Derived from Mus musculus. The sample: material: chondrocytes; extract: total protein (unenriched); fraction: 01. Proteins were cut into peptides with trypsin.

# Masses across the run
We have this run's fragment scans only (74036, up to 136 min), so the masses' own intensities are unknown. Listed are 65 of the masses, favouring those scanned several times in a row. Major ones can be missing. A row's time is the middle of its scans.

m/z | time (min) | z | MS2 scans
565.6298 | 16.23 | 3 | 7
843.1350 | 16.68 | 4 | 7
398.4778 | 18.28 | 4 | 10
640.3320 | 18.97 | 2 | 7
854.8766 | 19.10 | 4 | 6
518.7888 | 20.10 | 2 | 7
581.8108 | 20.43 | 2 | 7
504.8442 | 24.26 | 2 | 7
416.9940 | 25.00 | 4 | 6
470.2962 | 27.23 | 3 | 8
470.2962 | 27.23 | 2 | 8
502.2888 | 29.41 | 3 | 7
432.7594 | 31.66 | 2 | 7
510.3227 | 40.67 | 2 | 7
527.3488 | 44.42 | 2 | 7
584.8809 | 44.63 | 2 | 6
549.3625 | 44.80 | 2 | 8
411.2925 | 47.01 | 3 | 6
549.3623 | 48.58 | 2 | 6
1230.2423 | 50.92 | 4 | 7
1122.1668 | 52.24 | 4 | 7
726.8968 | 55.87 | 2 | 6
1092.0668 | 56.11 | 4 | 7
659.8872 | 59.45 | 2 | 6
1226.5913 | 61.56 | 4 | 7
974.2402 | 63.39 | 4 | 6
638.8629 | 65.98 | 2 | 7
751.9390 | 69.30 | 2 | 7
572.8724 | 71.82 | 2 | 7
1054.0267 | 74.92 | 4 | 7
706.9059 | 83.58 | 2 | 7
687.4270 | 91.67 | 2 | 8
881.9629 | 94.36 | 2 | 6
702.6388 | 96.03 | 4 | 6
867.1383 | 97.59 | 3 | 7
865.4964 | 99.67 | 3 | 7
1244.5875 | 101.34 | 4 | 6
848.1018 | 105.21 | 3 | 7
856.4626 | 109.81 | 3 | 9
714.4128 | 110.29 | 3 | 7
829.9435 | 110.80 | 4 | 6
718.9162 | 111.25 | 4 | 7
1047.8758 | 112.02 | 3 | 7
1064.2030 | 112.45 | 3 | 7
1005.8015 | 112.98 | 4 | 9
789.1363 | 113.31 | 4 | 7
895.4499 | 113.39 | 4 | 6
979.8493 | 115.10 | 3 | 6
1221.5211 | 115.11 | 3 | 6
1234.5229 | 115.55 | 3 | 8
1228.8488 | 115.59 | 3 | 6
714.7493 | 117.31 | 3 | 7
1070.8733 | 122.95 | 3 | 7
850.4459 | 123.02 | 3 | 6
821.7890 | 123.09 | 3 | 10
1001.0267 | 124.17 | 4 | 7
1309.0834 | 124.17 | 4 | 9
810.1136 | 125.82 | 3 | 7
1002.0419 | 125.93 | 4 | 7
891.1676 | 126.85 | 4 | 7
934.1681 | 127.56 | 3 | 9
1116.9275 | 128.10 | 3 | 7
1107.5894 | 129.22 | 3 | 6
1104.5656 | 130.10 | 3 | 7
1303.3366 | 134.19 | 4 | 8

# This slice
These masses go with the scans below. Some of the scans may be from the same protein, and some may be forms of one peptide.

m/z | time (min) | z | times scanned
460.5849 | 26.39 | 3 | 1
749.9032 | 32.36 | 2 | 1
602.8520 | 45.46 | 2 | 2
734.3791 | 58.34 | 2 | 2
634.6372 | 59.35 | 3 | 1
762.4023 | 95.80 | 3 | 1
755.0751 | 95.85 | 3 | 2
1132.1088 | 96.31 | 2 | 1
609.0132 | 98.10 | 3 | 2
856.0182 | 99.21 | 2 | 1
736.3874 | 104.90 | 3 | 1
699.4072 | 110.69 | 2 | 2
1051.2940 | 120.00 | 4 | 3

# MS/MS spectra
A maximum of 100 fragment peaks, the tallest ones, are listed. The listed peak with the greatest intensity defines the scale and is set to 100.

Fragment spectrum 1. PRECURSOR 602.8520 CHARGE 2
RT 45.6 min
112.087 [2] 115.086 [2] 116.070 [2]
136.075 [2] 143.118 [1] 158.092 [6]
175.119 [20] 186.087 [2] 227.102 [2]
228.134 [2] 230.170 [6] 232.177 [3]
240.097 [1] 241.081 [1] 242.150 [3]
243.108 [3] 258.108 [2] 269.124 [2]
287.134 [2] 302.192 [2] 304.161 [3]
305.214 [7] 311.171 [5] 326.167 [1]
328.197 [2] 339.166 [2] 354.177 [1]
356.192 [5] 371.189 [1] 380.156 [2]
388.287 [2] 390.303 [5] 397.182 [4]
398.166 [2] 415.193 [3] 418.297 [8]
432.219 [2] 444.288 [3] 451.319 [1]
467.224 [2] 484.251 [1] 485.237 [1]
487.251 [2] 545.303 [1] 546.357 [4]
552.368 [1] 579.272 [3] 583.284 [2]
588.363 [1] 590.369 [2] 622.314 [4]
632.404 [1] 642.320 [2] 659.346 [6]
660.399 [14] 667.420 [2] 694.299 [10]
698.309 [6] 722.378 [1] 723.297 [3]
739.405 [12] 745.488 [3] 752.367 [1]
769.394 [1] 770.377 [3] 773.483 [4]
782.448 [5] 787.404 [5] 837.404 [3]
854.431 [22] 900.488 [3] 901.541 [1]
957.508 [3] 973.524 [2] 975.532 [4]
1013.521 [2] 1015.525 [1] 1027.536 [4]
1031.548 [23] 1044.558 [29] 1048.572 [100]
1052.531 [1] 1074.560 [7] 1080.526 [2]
Putative IDs:
1. [TMTpro]-LQGGLQER, 0.99
Source protein: Nucleolar RNA helicase 2 (Ddx21, Q9JIK5)
Fragment matches: 112.087: imm. R-NH3; 158.092: y1-NH3; 175.119: y1; 228.134: internal GGL; 243.108: internal QGG; 287.134: y2-NH3; 304.161: y2; 305.214: tag ion; 356.192: internal QGGL; 371.189: internal LQE; 390.303: a1; 415.193: y3-NH3; 418.297: b1; 432.219: y3; 545.303: y4; 546.357: b2; 632.404: a4; 642.320: y6-NH3; 659.346: y6; 660.399: b4; 745.488: a5; 769.394: y7-H2O; 770.377: y7-NH3; 773.483: b5; 787.404: y7; 901.541: b6

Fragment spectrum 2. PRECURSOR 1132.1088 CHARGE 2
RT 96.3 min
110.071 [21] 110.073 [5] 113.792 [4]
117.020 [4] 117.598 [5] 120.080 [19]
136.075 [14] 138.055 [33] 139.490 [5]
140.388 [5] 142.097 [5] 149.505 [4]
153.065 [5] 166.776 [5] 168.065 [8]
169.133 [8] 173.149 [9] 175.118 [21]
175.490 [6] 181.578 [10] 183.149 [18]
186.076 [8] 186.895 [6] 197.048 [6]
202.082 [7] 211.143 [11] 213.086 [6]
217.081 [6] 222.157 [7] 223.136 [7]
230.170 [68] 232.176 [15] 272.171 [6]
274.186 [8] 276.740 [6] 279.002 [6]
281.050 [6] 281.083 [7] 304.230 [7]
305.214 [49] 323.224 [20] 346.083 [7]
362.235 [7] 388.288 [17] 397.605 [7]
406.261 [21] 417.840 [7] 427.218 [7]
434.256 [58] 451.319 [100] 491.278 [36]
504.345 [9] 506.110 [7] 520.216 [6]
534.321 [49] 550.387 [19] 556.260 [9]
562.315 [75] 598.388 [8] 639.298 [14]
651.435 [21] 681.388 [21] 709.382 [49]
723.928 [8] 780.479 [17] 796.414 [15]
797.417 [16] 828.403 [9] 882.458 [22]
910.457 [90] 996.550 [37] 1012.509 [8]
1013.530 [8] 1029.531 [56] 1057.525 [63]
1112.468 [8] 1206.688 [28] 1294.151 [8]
Putative IDs:
1. [TMTpro]-EGAFSNFPISEETVK[TMTpro], 0.99
Source protein: Nucleolar RNA helicase 2 (Ddx21, Q9JIK5)
Fragment matches: 120.080: imm. F; 183.149: internal PI-CO; 202.082: internal SN; 211.143: internal PI; 217.081: internal SE; 305.214: tag ion; 406.261: a1; 427.218: internal PISE; 434.256: b1; 451.319: y1; 491.278: b2; 534.321: a3; 550.387: y2; 556.260: internal PISEE; 562.315: b3; 651.435: y3; 681.388: a4; 709.382: b4; 780.479: y4; 796.414: b5; 882.458: a6; 910.457: b6; 996.550: y6; 1029.531: a7; 1057.525: b7; 1206.688: y8

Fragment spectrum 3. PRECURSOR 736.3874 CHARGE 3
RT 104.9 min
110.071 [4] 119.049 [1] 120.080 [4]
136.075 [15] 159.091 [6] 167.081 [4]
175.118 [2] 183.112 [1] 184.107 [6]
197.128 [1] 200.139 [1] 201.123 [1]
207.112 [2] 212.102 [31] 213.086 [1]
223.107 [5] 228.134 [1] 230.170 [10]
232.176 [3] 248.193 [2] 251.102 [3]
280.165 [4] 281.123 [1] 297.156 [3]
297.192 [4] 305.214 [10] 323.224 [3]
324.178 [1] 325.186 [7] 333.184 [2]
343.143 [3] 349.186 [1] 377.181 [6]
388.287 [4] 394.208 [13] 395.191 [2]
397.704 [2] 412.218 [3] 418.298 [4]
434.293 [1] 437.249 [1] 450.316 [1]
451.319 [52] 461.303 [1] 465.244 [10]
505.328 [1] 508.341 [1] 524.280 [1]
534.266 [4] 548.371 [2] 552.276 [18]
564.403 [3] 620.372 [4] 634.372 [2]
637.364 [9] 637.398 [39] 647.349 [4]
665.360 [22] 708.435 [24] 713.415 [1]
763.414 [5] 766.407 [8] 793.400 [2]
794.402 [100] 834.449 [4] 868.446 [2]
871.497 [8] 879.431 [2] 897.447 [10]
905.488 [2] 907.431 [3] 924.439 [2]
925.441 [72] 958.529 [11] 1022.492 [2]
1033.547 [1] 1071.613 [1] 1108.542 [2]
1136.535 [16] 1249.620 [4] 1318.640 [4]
Putative IDs:
1. [TMTpro]-C[Carbamidomethyl]SIEMPNISYAWK[TMTpro], 0.99
Source protein: Nucleolar RNA helicase 2 (Ddx21, Q9JIK5)
Fragment matches: 136.075: imm. Y; 159.091: imm. W; 183.112: internal SI-H2O; 184.107: internal PN-CO; 200.139: internal NI-CO; 201.123: internal SI; 212.102: internal PN; 223.107: internal SY-CO; 228.134: internal NI; 251.102: internal SY; 305.214: tag ion; 325.186: internal PNI; 343.143: internal MPN; 412.218: internal PNIS; 434.293: y1-NH3; 437.249: a1; 451.319: y1; 465.244: b1; 524.280: a2; 534.266: b2-H2O; 552.276: b2; 620.372: y2-NH3; 637.364: a3; 637.398: y2; 647.349: b3-H2O; 665.360: b3; 708.435: y3; 766.407: a4; 794.402: b4; 871.497: y4; 897.447: a5; 907.431: b5-H2O; 925.441: b5; 958.529: y5; 1022.492: b6; 1071.613: y6; 1108.542: a7; 1136.535: b7; 1249.620: b8; 1318.640: b9-H2O
Apparently also in the isolation window: [TMTpro]-TVEEAAQLALDYM[Oxidation]K[TMTpro], charge 3, m/z 736.07; its peaks: 505.328: b2; 634.372: b3; 763.414: b4; 834.449: b5; 905.488: b6; 1033.547: b7

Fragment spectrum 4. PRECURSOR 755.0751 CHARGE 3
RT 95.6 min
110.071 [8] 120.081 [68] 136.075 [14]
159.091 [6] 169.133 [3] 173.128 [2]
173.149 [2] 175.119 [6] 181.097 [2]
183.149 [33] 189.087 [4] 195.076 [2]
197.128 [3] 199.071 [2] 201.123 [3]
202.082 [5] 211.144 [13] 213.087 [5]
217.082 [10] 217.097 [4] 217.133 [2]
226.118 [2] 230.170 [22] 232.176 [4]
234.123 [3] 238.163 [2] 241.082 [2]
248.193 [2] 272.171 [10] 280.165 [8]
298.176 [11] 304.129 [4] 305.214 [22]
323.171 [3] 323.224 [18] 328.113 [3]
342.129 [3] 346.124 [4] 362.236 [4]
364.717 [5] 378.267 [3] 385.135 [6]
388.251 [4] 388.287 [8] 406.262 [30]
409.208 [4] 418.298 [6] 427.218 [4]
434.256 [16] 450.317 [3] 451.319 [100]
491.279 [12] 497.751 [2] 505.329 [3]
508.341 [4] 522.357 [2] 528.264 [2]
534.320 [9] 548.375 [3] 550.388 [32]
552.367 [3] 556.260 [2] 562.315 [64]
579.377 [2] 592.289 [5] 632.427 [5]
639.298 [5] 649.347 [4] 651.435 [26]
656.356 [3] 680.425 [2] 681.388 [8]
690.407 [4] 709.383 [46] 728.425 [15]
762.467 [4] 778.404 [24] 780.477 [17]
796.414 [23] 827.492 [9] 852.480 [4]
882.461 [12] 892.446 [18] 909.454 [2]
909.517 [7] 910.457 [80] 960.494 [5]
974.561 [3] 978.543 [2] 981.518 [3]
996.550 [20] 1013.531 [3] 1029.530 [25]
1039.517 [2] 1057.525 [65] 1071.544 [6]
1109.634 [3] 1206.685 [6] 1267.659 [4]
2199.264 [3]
The same neutral mass as scan 2, in a different charge state. The peaks in common include that scan's b6, b7, y1, y2, y3, y4, y6 and y8.
Putative IDs:
1. [TMTpro]-EGAFSNFPISEETVK[TMTpro], 0.99
Source protein: Nucleolar RNA helicase 2 (Ddx21, Q9JIK5)
Fragment matches: 120.081: imm. F; 173.128: internal IS-CO; 183.149: internal PI-CO; 189.087: internal SE-CO; 199.071: internal SE-H2O; 201.123: internal IS; 202.082: internal SN; 211.144: internal PI; 217.082: internal SE; 280.165: internal PIS-H2O; 298.176: internal PIS; 305.214: tag ion; 328.113: internal SEE-H2O; 346.124: internal SEE; 406.262: a1; 427.218: internal PISE; 434.256: b1; 451.319: y1; 491.279: b2; 534.320: a3; 550.388: y2; 556.260: internal PISEE; 562.315: b3; 651.435: y3; 681.388: a4; 709.383: b4; 762.467: y4-H2O; 778.404: b5-H2O; 780.477: y4; 796.414: b5; 882.461: a6; 892.446: b6-H2O; 909.517: y5; 910.457: b6; 978.543: y6-H2O; 996.550: y6; 1029.530: a7; 1039.517: b7-H2O; 1057.525: b7; 1109.634: y7; 1206.685: y8; 1267.659: b9

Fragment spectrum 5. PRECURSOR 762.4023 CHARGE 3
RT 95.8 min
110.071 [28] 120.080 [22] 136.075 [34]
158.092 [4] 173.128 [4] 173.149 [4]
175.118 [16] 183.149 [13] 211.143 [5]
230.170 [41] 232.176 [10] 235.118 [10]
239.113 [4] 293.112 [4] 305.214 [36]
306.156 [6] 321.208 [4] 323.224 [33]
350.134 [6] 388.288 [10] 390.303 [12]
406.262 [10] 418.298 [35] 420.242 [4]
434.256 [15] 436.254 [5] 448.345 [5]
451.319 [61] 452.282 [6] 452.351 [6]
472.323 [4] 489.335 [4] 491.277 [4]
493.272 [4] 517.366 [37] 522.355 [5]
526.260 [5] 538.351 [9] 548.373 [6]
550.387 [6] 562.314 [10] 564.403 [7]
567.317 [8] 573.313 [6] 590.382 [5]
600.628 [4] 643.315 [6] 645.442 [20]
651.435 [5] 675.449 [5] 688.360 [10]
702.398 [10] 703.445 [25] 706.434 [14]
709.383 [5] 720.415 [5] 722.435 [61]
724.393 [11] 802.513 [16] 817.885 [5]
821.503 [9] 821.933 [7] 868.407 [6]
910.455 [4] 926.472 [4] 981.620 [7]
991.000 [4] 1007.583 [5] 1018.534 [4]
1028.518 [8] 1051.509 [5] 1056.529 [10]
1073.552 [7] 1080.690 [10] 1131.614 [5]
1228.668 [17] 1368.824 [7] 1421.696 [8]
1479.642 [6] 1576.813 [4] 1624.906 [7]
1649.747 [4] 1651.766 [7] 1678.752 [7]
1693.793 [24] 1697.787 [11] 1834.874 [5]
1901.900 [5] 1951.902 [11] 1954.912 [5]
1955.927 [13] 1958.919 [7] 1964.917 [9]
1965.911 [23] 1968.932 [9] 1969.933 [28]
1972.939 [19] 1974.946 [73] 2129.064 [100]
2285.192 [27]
Putative IDs:
1. [TMTpro]-EGAFSNFPISEETVK[TMTpro], carrying a sodium ion in place of a proton (+21.982 Da) at an undetermined site, 0.40
Source protein: Nucleolar RNA helicase 2 (Ddx21, Q9JIK5), if the peptide is right
Fragment matches: 120.080: imm. F; 305.214: tag ion; 406.262: a1; 434.256: b1; 451.319: y1; 491.277: b2; 550.387: y2; 562.314: b3; 651.435: y3; 709.383: b4; 910.455: b6; 926.472: y14^2+; 1018.534: y6; 1131.614: y7; 1228.668: y8; 1576.813: y11; 1834.874: b14; 2285.192: p

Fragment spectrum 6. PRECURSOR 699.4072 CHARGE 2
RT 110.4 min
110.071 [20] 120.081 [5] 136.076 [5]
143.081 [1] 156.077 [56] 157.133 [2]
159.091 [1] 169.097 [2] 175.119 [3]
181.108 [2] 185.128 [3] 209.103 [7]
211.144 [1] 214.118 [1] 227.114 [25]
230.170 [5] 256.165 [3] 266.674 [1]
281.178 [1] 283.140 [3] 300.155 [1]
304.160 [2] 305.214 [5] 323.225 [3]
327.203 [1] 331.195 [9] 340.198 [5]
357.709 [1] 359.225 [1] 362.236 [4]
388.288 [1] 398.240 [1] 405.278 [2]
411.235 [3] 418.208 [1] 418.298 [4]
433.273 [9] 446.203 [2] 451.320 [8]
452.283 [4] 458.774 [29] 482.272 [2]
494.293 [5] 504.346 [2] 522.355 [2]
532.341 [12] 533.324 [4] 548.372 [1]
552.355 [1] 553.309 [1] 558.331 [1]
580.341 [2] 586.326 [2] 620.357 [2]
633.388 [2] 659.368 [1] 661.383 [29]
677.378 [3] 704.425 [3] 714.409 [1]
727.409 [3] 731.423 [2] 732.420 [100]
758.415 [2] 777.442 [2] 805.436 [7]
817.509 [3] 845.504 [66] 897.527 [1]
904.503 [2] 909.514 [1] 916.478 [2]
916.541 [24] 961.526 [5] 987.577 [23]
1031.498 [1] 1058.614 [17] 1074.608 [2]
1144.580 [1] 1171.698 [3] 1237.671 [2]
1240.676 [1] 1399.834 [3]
Putative IDs:
1. [TMTpro]-GAVEALAAALAH, 0.99
Source protein: Nucleolar RNA helicase 2 (Ddx21, Q9JIK5)
Fragment matches: 110.071: imm. H; 143.081: internal AA; 156.077: y1; 157.133: internal AL-CO; 185.128: internal AL; 209.103: y2-H2O; 214.118: internal AAA; 227.114: y2; 256.165: internal ALA; 300.155: internal AVE; 305.214: tag ion; 327.203: internal ALAA; 340.198: y3; 362.236: b1; 405.278: a2; 411.235: y4; 433.273: b2; 482.272: y5; 504.346: a3; 532.341: b3; 553.309: y6; 633.388: a4; 661.383: b4; 704.425: a5; 714.409: b5-H2O; 732.420: b5; 817.509: a6; 845.504: b6; 916.541: b7; 987.577: b8; 1058.614: b9; 1171.698: b10

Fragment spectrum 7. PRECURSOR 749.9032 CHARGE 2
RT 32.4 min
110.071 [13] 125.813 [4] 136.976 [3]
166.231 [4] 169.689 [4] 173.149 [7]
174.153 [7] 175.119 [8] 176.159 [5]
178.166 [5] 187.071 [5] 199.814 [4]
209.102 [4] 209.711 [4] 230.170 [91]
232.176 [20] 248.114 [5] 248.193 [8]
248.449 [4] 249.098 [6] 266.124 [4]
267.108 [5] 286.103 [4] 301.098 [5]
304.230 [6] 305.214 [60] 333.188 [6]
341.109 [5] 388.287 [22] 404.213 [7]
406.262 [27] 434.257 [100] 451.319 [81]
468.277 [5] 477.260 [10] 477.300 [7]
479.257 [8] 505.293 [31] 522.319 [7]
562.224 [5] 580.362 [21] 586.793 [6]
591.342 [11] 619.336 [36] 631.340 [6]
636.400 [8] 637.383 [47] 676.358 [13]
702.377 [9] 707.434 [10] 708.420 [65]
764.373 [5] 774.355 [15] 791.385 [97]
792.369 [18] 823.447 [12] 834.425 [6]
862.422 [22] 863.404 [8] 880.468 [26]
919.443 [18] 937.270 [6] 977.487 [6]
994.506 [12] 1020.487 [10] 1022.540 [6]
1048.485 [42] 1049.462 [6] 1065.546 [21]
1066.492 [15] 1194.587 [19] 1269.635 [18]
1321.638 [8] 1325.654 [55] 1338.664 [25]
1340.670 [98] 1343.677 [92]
Putative IDs:
1. [TMTpro]-EANGDAGEK[TMTpro], 0.99
Source protein: Nucleolar RNA helicase 2 (Ddx21, Q9JIK5)
Fragment matches: 187.071: internal DA; 305.214: tag ion; 406.262: a1; 434.257: b1; 451.319: y1; 477.300: a2; 505.293: b2; 580.362: y2; 591.342: a3; 619.336: b3; 637.383: y3; 676.358: b4; 708.420: y4; 774.355: b5-NH3; 791.385: b5; 823.447: y5; 834.425: a6; 862.422: b6; 880.468: y6; 919.443: b7; 977.487: y7-NH3; 994.506: y7; 1020.487: a8; 1048.485: b8; 1065.546: y8

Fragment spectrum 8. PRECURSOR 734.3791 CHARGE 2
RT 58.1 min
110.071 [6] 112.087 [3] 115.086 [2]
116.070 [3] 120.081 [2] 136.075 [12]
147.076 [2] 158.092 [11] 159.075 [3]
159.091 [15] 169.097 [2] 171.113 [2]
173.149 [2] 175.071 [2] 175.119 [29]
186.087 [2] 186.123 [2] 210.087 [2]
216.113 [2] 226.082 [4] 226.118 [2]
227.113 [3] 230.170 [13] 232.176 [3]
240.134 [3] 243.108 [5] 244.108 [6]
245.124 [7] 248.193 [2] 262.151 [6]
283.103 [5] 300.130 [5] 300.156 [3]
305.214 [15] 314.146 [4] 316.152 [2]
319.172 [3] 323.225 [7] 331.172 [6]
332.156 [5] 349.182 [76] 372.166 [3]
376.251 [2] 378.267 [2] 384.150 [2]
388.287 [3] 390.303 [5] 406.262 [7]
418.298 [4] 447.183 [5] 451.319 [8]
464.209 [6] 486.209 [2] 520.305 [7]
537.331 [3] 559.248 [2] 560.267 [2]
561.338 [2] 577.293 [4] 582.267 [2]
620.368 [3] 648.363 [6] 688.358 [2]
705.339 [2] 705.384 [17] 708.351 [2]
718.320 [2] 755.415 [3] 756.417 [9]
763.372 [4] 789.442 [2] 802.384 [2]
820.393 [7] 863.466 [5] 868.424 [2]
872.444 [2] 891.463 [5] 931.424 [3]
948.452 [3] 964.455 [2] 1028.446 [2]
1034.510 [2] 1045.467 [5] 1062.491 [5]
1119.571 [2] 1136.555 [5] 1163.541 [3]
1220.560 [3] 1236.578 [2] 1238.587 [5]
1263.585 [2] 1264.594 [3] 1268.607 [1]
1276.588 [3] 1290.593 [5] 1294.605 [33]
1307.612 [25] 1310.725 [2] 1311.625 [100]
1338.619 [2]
Putative IDs:
1. [TMTpro]-TNQGWLDSSR, 0.99
Source protein: Fermitin family homolog 2 (Fermt2, Q8CIB5)
Fragment matches: 112.087: imm. R-NH3; 158.092: y1-NH3; 159.091: imm. W; 175.119: y1; 245.124: y2-NH3; 262.151: y2; 300.130: internal NQG; 305.214: tag ion; 316.152: internal LDS; 331.172: y3-H2O; 332.156: y3-NH3; 349.182: y3; 372.166: internal QGW; 378.267: a1; 406.262: b1; 447.183: y4-NH3; 464.209: y4; 486.209: internal NQGW; 520.305: b2; 560.267: y5-NH3; 577.293: y5; 620.368: a3; 648.363: b3; 688.358: b4-NH3; 705.384: b4; 763.372: y6; 802.384: y7-H2O; 820.393: y7; 863.466: a5; 891.463: b5; 931.424: y8-NH3; 948.452: y8; 1045.467: y9-NH3; 1062.491: y9; 1119.571: b7

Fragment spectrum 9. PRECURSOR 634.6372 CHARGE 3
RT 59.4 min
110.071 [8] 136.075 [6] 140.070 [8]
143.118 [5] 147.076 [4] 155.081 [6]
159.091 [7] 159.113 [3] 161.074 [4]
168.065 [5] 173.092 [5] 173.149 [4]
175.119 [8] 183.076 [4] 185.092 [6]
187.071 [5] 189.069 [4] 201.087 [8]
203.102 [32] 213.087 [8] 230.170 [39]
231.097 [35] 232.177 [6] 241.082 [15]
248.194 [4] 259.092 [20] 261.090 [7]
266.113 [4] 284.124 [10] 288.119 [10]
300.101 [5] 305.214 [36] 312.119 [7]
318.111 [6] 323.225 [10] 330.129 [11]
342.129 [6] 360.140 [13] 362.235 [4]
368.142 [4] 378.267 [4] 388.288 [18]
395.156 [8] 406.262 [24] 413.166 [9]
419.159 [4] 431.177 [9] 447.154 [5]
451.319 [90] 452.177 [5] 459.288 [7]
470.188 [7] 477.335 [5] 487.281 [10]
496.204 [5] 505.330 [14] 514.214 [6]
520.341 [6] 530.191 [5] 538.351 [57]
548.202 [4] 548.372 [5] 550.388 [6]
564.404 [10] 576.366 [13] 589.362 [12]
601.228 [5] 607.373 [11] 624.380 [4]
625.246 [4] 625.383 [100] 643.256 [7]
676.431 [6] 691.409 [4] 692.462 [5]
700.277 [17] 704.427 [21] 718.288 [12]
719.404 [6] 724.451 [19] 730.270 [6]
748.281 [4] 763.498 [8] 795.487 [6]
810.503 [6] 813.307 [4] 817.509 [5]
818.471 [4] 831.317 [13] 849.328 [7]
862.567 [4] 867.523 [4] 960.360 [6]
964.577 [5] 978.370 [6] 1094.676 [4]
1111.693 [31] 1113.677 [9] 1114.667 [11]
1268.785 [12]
Putative IDs:
1. TEEATEGMEEAVSSK[TMTpro], 0.99
Source protein: Nucleolar RNA helicase 2 (Ddx21, Q9JIK5)
Fragment matches: 155.081: internal AT-H2O; 161.074: internal GM-CO; 173.092: internal AT; 183.076: internal EA-H2O; 187.071: internal EG; 189.069: internal GM; 201.087: internal EA; 203.102: a2; 213.087: b2-H2O; 231.097: b2; 241.082: internal EE-H2O; 259.092: internal EE; 261.090: internal ME; 288.119: internal TEG; 300.101: internal EGM-H2O; 305.214: tag ion; 312.119: internal EEA-H2O; 318.111: internal EGM; 330.129: internal EEA; 342.129: b3-H2O; 360.140: b3; 413.166: b4-H2O; 419.159: internal TEGM; 431.177: b4; 447.154: internal EGME; 451.319: y1; 514.214: b5-H2O; 520.341: y2-H2O; 538.351: y2; 607.373: y3-H2O; 625.383: y3; 643.256: b6-H2O; 700.277: b7-H2O; 718.288: b7; 724.451: y4; 795.487: y5; 831.317: b8-H2O; 849.328: b8; 960.360: b9-H2O; 978.370: b9

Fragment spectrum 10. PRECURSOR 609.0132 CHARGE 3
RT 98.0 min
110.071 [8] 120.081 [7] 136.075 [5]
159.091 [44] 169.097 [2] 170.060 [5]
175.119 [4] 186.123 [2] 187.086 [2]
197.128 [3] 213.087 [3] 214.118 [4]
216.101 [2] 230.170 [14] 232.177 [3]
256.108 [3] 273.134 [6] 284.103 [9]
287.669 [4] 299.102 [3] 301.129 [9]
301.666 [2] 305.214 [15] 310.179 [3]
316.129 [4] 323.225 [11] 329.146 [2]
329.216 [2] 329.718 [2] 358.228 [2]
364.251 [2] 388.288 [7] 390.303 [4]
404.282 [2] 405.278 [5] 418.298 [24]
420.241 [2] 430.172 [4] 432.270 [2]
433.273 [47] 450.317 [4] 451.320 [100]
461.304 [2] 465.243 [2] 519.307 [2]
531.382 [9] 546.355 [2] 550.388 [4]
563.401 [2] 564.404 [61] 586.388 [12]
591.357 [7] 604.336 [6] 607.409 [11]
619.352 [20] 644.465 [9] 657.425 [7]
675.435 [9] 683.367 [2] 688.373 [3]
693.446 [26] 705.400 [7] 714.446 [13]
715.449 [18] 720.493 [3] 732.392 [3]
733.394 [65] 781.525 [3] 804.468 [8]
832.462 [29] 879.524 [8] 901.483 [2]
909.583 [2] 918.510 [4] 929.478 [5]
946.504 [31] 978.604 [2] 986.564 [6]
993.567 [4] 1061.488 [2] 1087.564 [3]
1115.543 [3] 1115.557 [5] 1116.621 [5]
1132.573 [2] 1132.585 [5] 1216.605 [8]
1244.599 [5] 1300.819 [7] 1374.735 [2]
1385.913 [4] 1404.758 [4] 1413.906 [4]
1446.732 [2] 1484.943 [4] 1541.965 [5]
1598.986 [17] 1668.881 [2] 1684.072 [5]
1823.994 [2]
Putative IDs:
1. [TMTpro]-QWNVNWEIK[TMTpro], 0.99
Source protein: Fermitin family homolog 2 (Fermt2, Q8CIB5)
Fragment matches: 159.091: imm. W; 186.123: internal NV-CO; 214.118: internal NV; 273.134: internal WN-CO; 301.129: internal WN; 305.214: tag ion; 316.129: internal WE; 405.278: a1; 430.172: internal NWE; 433.273: b1; 451.320: y1; 564.404: y2; 591.357: a2; 619.352: b2; 675.435: y3-H2O; 688.373: y8-NH3^2+; 693.446: y3; 705.400: a3; 733.394: b3; 804.468: a4; 832.462: b4; 879.524: y4; 918.510: a5; 929.478: b5-NH3; 946.504: b5; 993.567: y5; 1115.557: b6-NH3; 1132.585: b6; 1244.599: b7-NH3

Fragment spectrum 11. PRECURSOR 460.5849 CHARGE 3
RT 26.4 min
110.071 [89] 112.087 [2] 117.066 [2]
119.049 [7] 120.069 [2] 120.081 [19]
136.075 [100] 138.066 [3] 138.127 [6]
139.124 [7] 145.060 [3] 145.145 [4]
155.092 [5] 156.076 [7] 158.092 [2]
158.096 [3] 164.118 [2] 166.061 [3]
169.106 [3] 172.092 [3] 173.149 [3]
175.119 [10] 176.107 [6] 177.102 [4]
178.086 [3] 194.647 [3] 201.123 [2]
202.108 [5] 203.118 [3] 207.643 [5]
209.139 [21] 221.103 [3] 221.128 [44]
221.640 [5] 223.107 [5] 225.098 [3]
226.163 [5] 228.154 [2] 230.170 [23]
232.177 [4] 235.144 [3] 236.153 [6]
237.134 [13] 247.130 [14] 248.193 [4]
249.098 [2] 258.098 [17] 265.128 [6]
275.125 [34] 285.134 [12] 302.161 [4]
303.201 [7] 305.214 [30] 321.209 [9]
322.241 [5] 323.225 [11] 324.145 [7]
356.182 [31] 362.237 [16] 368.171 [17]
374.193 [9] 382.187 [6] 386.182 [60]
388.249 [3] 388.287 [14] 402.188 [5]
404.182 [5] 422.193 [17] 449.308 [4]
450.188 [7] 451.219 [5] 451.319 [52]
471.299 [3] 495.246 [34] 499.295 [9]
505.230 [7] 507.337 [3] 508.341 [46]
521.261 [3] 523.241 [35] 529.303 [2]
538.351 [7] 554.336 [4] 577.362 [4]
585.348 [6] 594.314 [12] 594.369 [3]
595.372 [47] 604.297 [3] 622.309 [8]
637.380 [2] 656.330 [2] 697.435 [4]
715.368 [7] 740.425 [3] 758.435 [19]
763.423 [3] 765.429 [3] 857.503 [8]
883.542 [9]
Putative IDs:
1. TFHHVYSGK[TMTpro], 0.99
Source protein: Nucleolar RNA helicase 2 (Ddx21, Q9JIK5)
Fragment matches: 110.071: imm. H; 117.066: internal SG-CO; 120.081: imm. F; 136.075: imm. Y; 145.060: internal SG; 209.139: internal HV-CO; 221.128: a2; 226.163: y1^2+; 237.134: internal HV; 247.130: internal HH-CO; 275.125: internal HH; 285.134: internal FH; 305.214: tag ion; 368.171: b3-H2O; 374.193: internal HHV; 386.182: b3; 422.193: internal FHH; 451.319: y1; 495.246: a4; 505.230: b4-H2O; 508.341: y2; 521.261: internal FHHV; 523.241: b4; 577.362: y3-H2O; 594.314: a5; 595.372: y3; 604.297: b5-H2O; 622.309: b5; 740.425: y4-H2O; 758.435: y4; 857.503: y5

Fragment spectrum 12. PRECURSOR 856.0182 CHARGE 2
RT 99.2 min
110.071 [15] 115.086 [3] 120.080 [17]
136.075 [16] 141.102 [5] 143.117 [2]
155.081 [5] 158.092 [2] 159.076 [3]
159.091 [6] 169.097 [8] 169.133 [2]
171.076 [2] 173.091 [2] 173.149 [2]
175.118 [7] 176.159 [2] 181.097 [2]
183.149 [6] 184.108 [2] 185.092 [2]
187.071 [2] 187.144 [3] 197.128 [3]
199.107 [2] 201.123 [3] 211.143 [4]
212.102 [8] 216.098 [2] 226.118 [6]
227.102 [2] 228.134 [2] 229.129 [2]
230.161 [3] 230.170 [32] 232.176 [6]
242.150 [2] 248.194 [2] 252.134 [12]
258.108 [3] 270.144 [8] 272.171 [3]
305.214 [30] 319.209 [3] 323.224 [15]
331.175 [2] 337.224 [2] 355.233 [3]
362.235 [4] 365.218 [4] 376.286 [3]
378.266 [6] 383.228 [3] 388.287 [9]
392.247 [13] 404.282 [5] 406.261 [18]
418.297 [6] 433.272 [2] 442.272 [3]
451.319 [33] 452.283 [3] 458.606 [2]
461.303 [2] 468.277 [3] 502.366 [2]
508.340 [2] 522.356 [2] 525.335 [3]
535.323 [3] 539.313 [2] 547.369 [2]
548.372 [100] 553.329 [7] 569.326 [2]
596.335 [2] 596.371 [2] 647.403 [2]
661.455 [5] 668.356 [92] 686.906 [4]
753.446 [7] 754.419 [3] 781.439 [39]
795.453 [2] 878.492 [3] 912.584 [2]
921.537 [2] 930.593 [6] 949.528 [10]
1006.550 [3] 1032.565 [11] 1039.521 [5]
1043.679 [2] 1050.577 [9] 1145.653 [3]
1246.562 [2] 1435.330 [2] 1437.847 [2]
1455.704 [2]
Putative IDs:
1. [TMTpro]-TFDLPATIPK[TMTpro], 0.99
Source protein: Intercellular adhesion molecule 1 (Icam1, P13597)
Fragment matches: 120.080: imm. F; 141.102: internal PA-CO; 155.081: internal AT-H2O; 169.097: internal PA; 173.091: internal AT; 183.149: internal LP-CO; 211.143: internal LP; 252.134: internal PAT-H2O; 270.144: internal PAT; 305.214: tag ion; 378.266: a1; 383.228: internal LPAT; 406.261: b1; 451.319: y1; 525.335: a2; 535.323: b2-H2O; 548.372: y2; 553.329: b2; 661.455: y3; 668.356: b3; 753.446: a4; 781.439: b4; 878.492: b5; 912.584: y6-H2O; 921.537: a6; 930.593: y6; 949.528: b6; 1032.565: b7-H2O; 1043.679: y7; 1050.577: b7; 1145.653: b8-H2O

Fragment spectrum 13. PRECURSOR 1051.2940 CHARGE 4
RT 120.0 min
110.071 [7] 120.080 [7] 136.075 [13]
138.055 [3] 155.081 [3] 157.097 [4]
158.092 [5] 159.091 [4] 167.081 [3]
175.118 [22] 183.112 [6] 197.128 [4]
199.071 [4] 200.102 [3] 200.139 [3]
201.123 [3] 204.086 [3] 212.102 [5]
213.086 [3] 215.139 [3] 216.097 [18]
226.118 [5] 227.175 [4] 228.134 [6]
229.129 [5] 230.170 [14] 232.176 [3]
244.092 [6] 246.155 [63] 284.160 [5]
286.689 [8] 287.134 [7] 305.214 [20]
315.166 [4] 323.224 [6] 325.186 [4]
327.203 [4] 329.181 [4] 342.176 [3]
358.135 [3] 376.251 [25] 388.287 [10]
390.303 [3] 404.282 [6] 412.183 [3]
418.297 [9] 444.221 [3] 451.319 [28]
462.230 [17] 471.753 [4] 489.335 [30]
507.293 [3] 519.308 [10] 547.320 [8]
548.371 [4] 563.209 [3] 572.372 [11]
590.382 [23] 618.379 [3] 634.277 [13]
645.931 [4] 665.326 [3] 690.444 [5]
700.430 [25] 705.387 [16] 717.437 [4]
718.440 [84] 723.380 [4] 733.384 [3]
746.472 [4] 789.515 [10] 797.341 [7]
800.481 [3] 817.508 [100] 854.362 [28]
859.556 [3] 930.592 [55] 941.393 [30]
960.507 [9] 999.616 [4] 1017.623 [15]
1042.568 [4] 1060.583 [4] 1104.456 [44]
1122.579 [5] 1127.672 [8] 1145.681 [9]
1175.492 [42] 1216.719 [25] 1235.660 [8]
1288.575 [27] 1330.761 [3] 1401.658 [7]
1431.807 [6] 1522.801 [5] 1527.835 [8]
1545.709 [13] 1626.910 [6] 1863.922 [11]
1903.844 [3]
Putative IDs:
1. [TMTpro]-ALTQVLSQANTGGVQSTLLLNNEGSLLAYSGYGDTDAR, 0.99
Source protein: Ragulator complex protein LAMTOR2 (Lamtor2, Q9JHS3)
Fragment matches: 136.075: imm. Y; 157.097: internal GV; 158.092: y1-NH3; 175.118: y1; 183.112: internal LS-H2O; 197.128: internal LT-H2O; 200.102: internal QA; 200.139: internal QV-CO; 201.123: internal LS; 215.139: internal LT; 216.097: internal SQ; 227.175: internal LL; 228.134: internal QV; 229.129: y2-NH3; 244.092: internal NE; 246.155: y2; 287.134: internal SQA; 305.214: tag ion; 315.166: internal VQS; 329.181: internal TQV; 342.176: internal LNN; 358.135: internal NNE; 376.251: b1; 444.221: y4-H2O; 462.230: y4; 489.335: b2; 572.372: b3-H2O; 590.382: b3; 634.277: y6; 690.444: a4; 700.430: b4-H2O; 718.440: b4; 789.515: a5; 797.341: y7; 800.481: b5-NH3; 817.508: b5; 854.362: y8; 930.592: b6; 941.393: y9; 999.616: b7-H2O; 1017.623: b7; 1104.456: y10; 1127.672: b8-H2O; 1145.681: b8; 1175.492: y11; 1216.719: b9; 1288.575: y12; 1330.761: b10; 1401.658: y13; 1431.807: b11; 1527.835: b13-H2O; 1545.709: y15; 1626.910: b14-H2O
Apparently also in the isolation window: [TMTpro]-LGSLALK[TMTpro]PEDSTVLLFEADTSALR, charge 3, m/z 1052.27; its peaks: 547.320: y5; 733.384: y7; 746.472: b5; 859.556: b6; 1122.579: y10; 1235.660: y11; 1522.801: y14; 1863.922: y17

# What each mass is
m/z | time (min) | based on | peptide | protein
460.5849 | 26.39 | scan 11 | TFHHVYSGK[TMTpro] | Ddx21
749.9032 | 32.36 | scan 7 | [TMTpro]-EANGDAGEK[TMTpro] | Ddx21
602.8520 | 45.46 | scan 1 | [TMTpro]-LQGGLQER | Ddx21
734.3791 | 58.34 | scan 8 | [TMTpro]-TNQGWLDSSR | Fermt2
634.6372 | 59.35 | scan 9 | TEEATEGMEEAVSSK[TMTpro] | Ddx21
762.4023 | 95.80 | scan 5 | [TMTpro]-EGAFSNFPISEETVK[TMTpro] with a sodium ion in place of a proton (+21.982 Da); the site is not settled (only a guess) | Ddx21, if the peptide is right
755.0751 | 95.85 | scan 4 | [TMTpro]-EGAFSNFPISEETVK[TMTpro] | Ddx21
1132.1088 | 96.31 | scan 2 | [TMTpro]-EGAFSNFPISEETVK[TMTpro] | Ddx21
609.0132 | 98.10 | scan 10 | [TMTpro]-QWNVNWEIK[TMTpro] | Fermt2
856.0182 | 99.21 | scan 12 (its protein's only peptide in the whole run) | [TMTpro]-TFDLPATIPK[TMTpro] | Icam1 (rests on one peptide)
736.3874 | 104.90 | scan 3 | [TMTpro]-C[Carbamidomethyl]SIEMPNISYAWK[TMTpro] | Ddx21
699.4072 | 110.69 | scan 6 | [TMTpro]-GAVEALAAALAH | Ddx21
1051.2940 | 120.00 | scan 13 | [TMTpro]-ALTQVLSQANTGGVQSTLLLNNEGSLLAYSGYGDTDAR | Lamtor2

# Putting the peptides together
- Scans 1, 2, 3, 4, 6, 7, 9 and 11: 7 peptides of Nucleolar RNA helicase 2 (Ddx21, Q9JIK5). These scans cover residues 40-54, 135-143, 257-271, 288-296, 320-327, 678-689 and 715-727 of its 851 residues. Scan 5 may belong here too.
- Scans 8 and 10: 2 peptides of Fermitin family homolog 2 (Fermt2, Q8CIB5). These scans cover residues 248-257 and 614-622 of its 680 residues.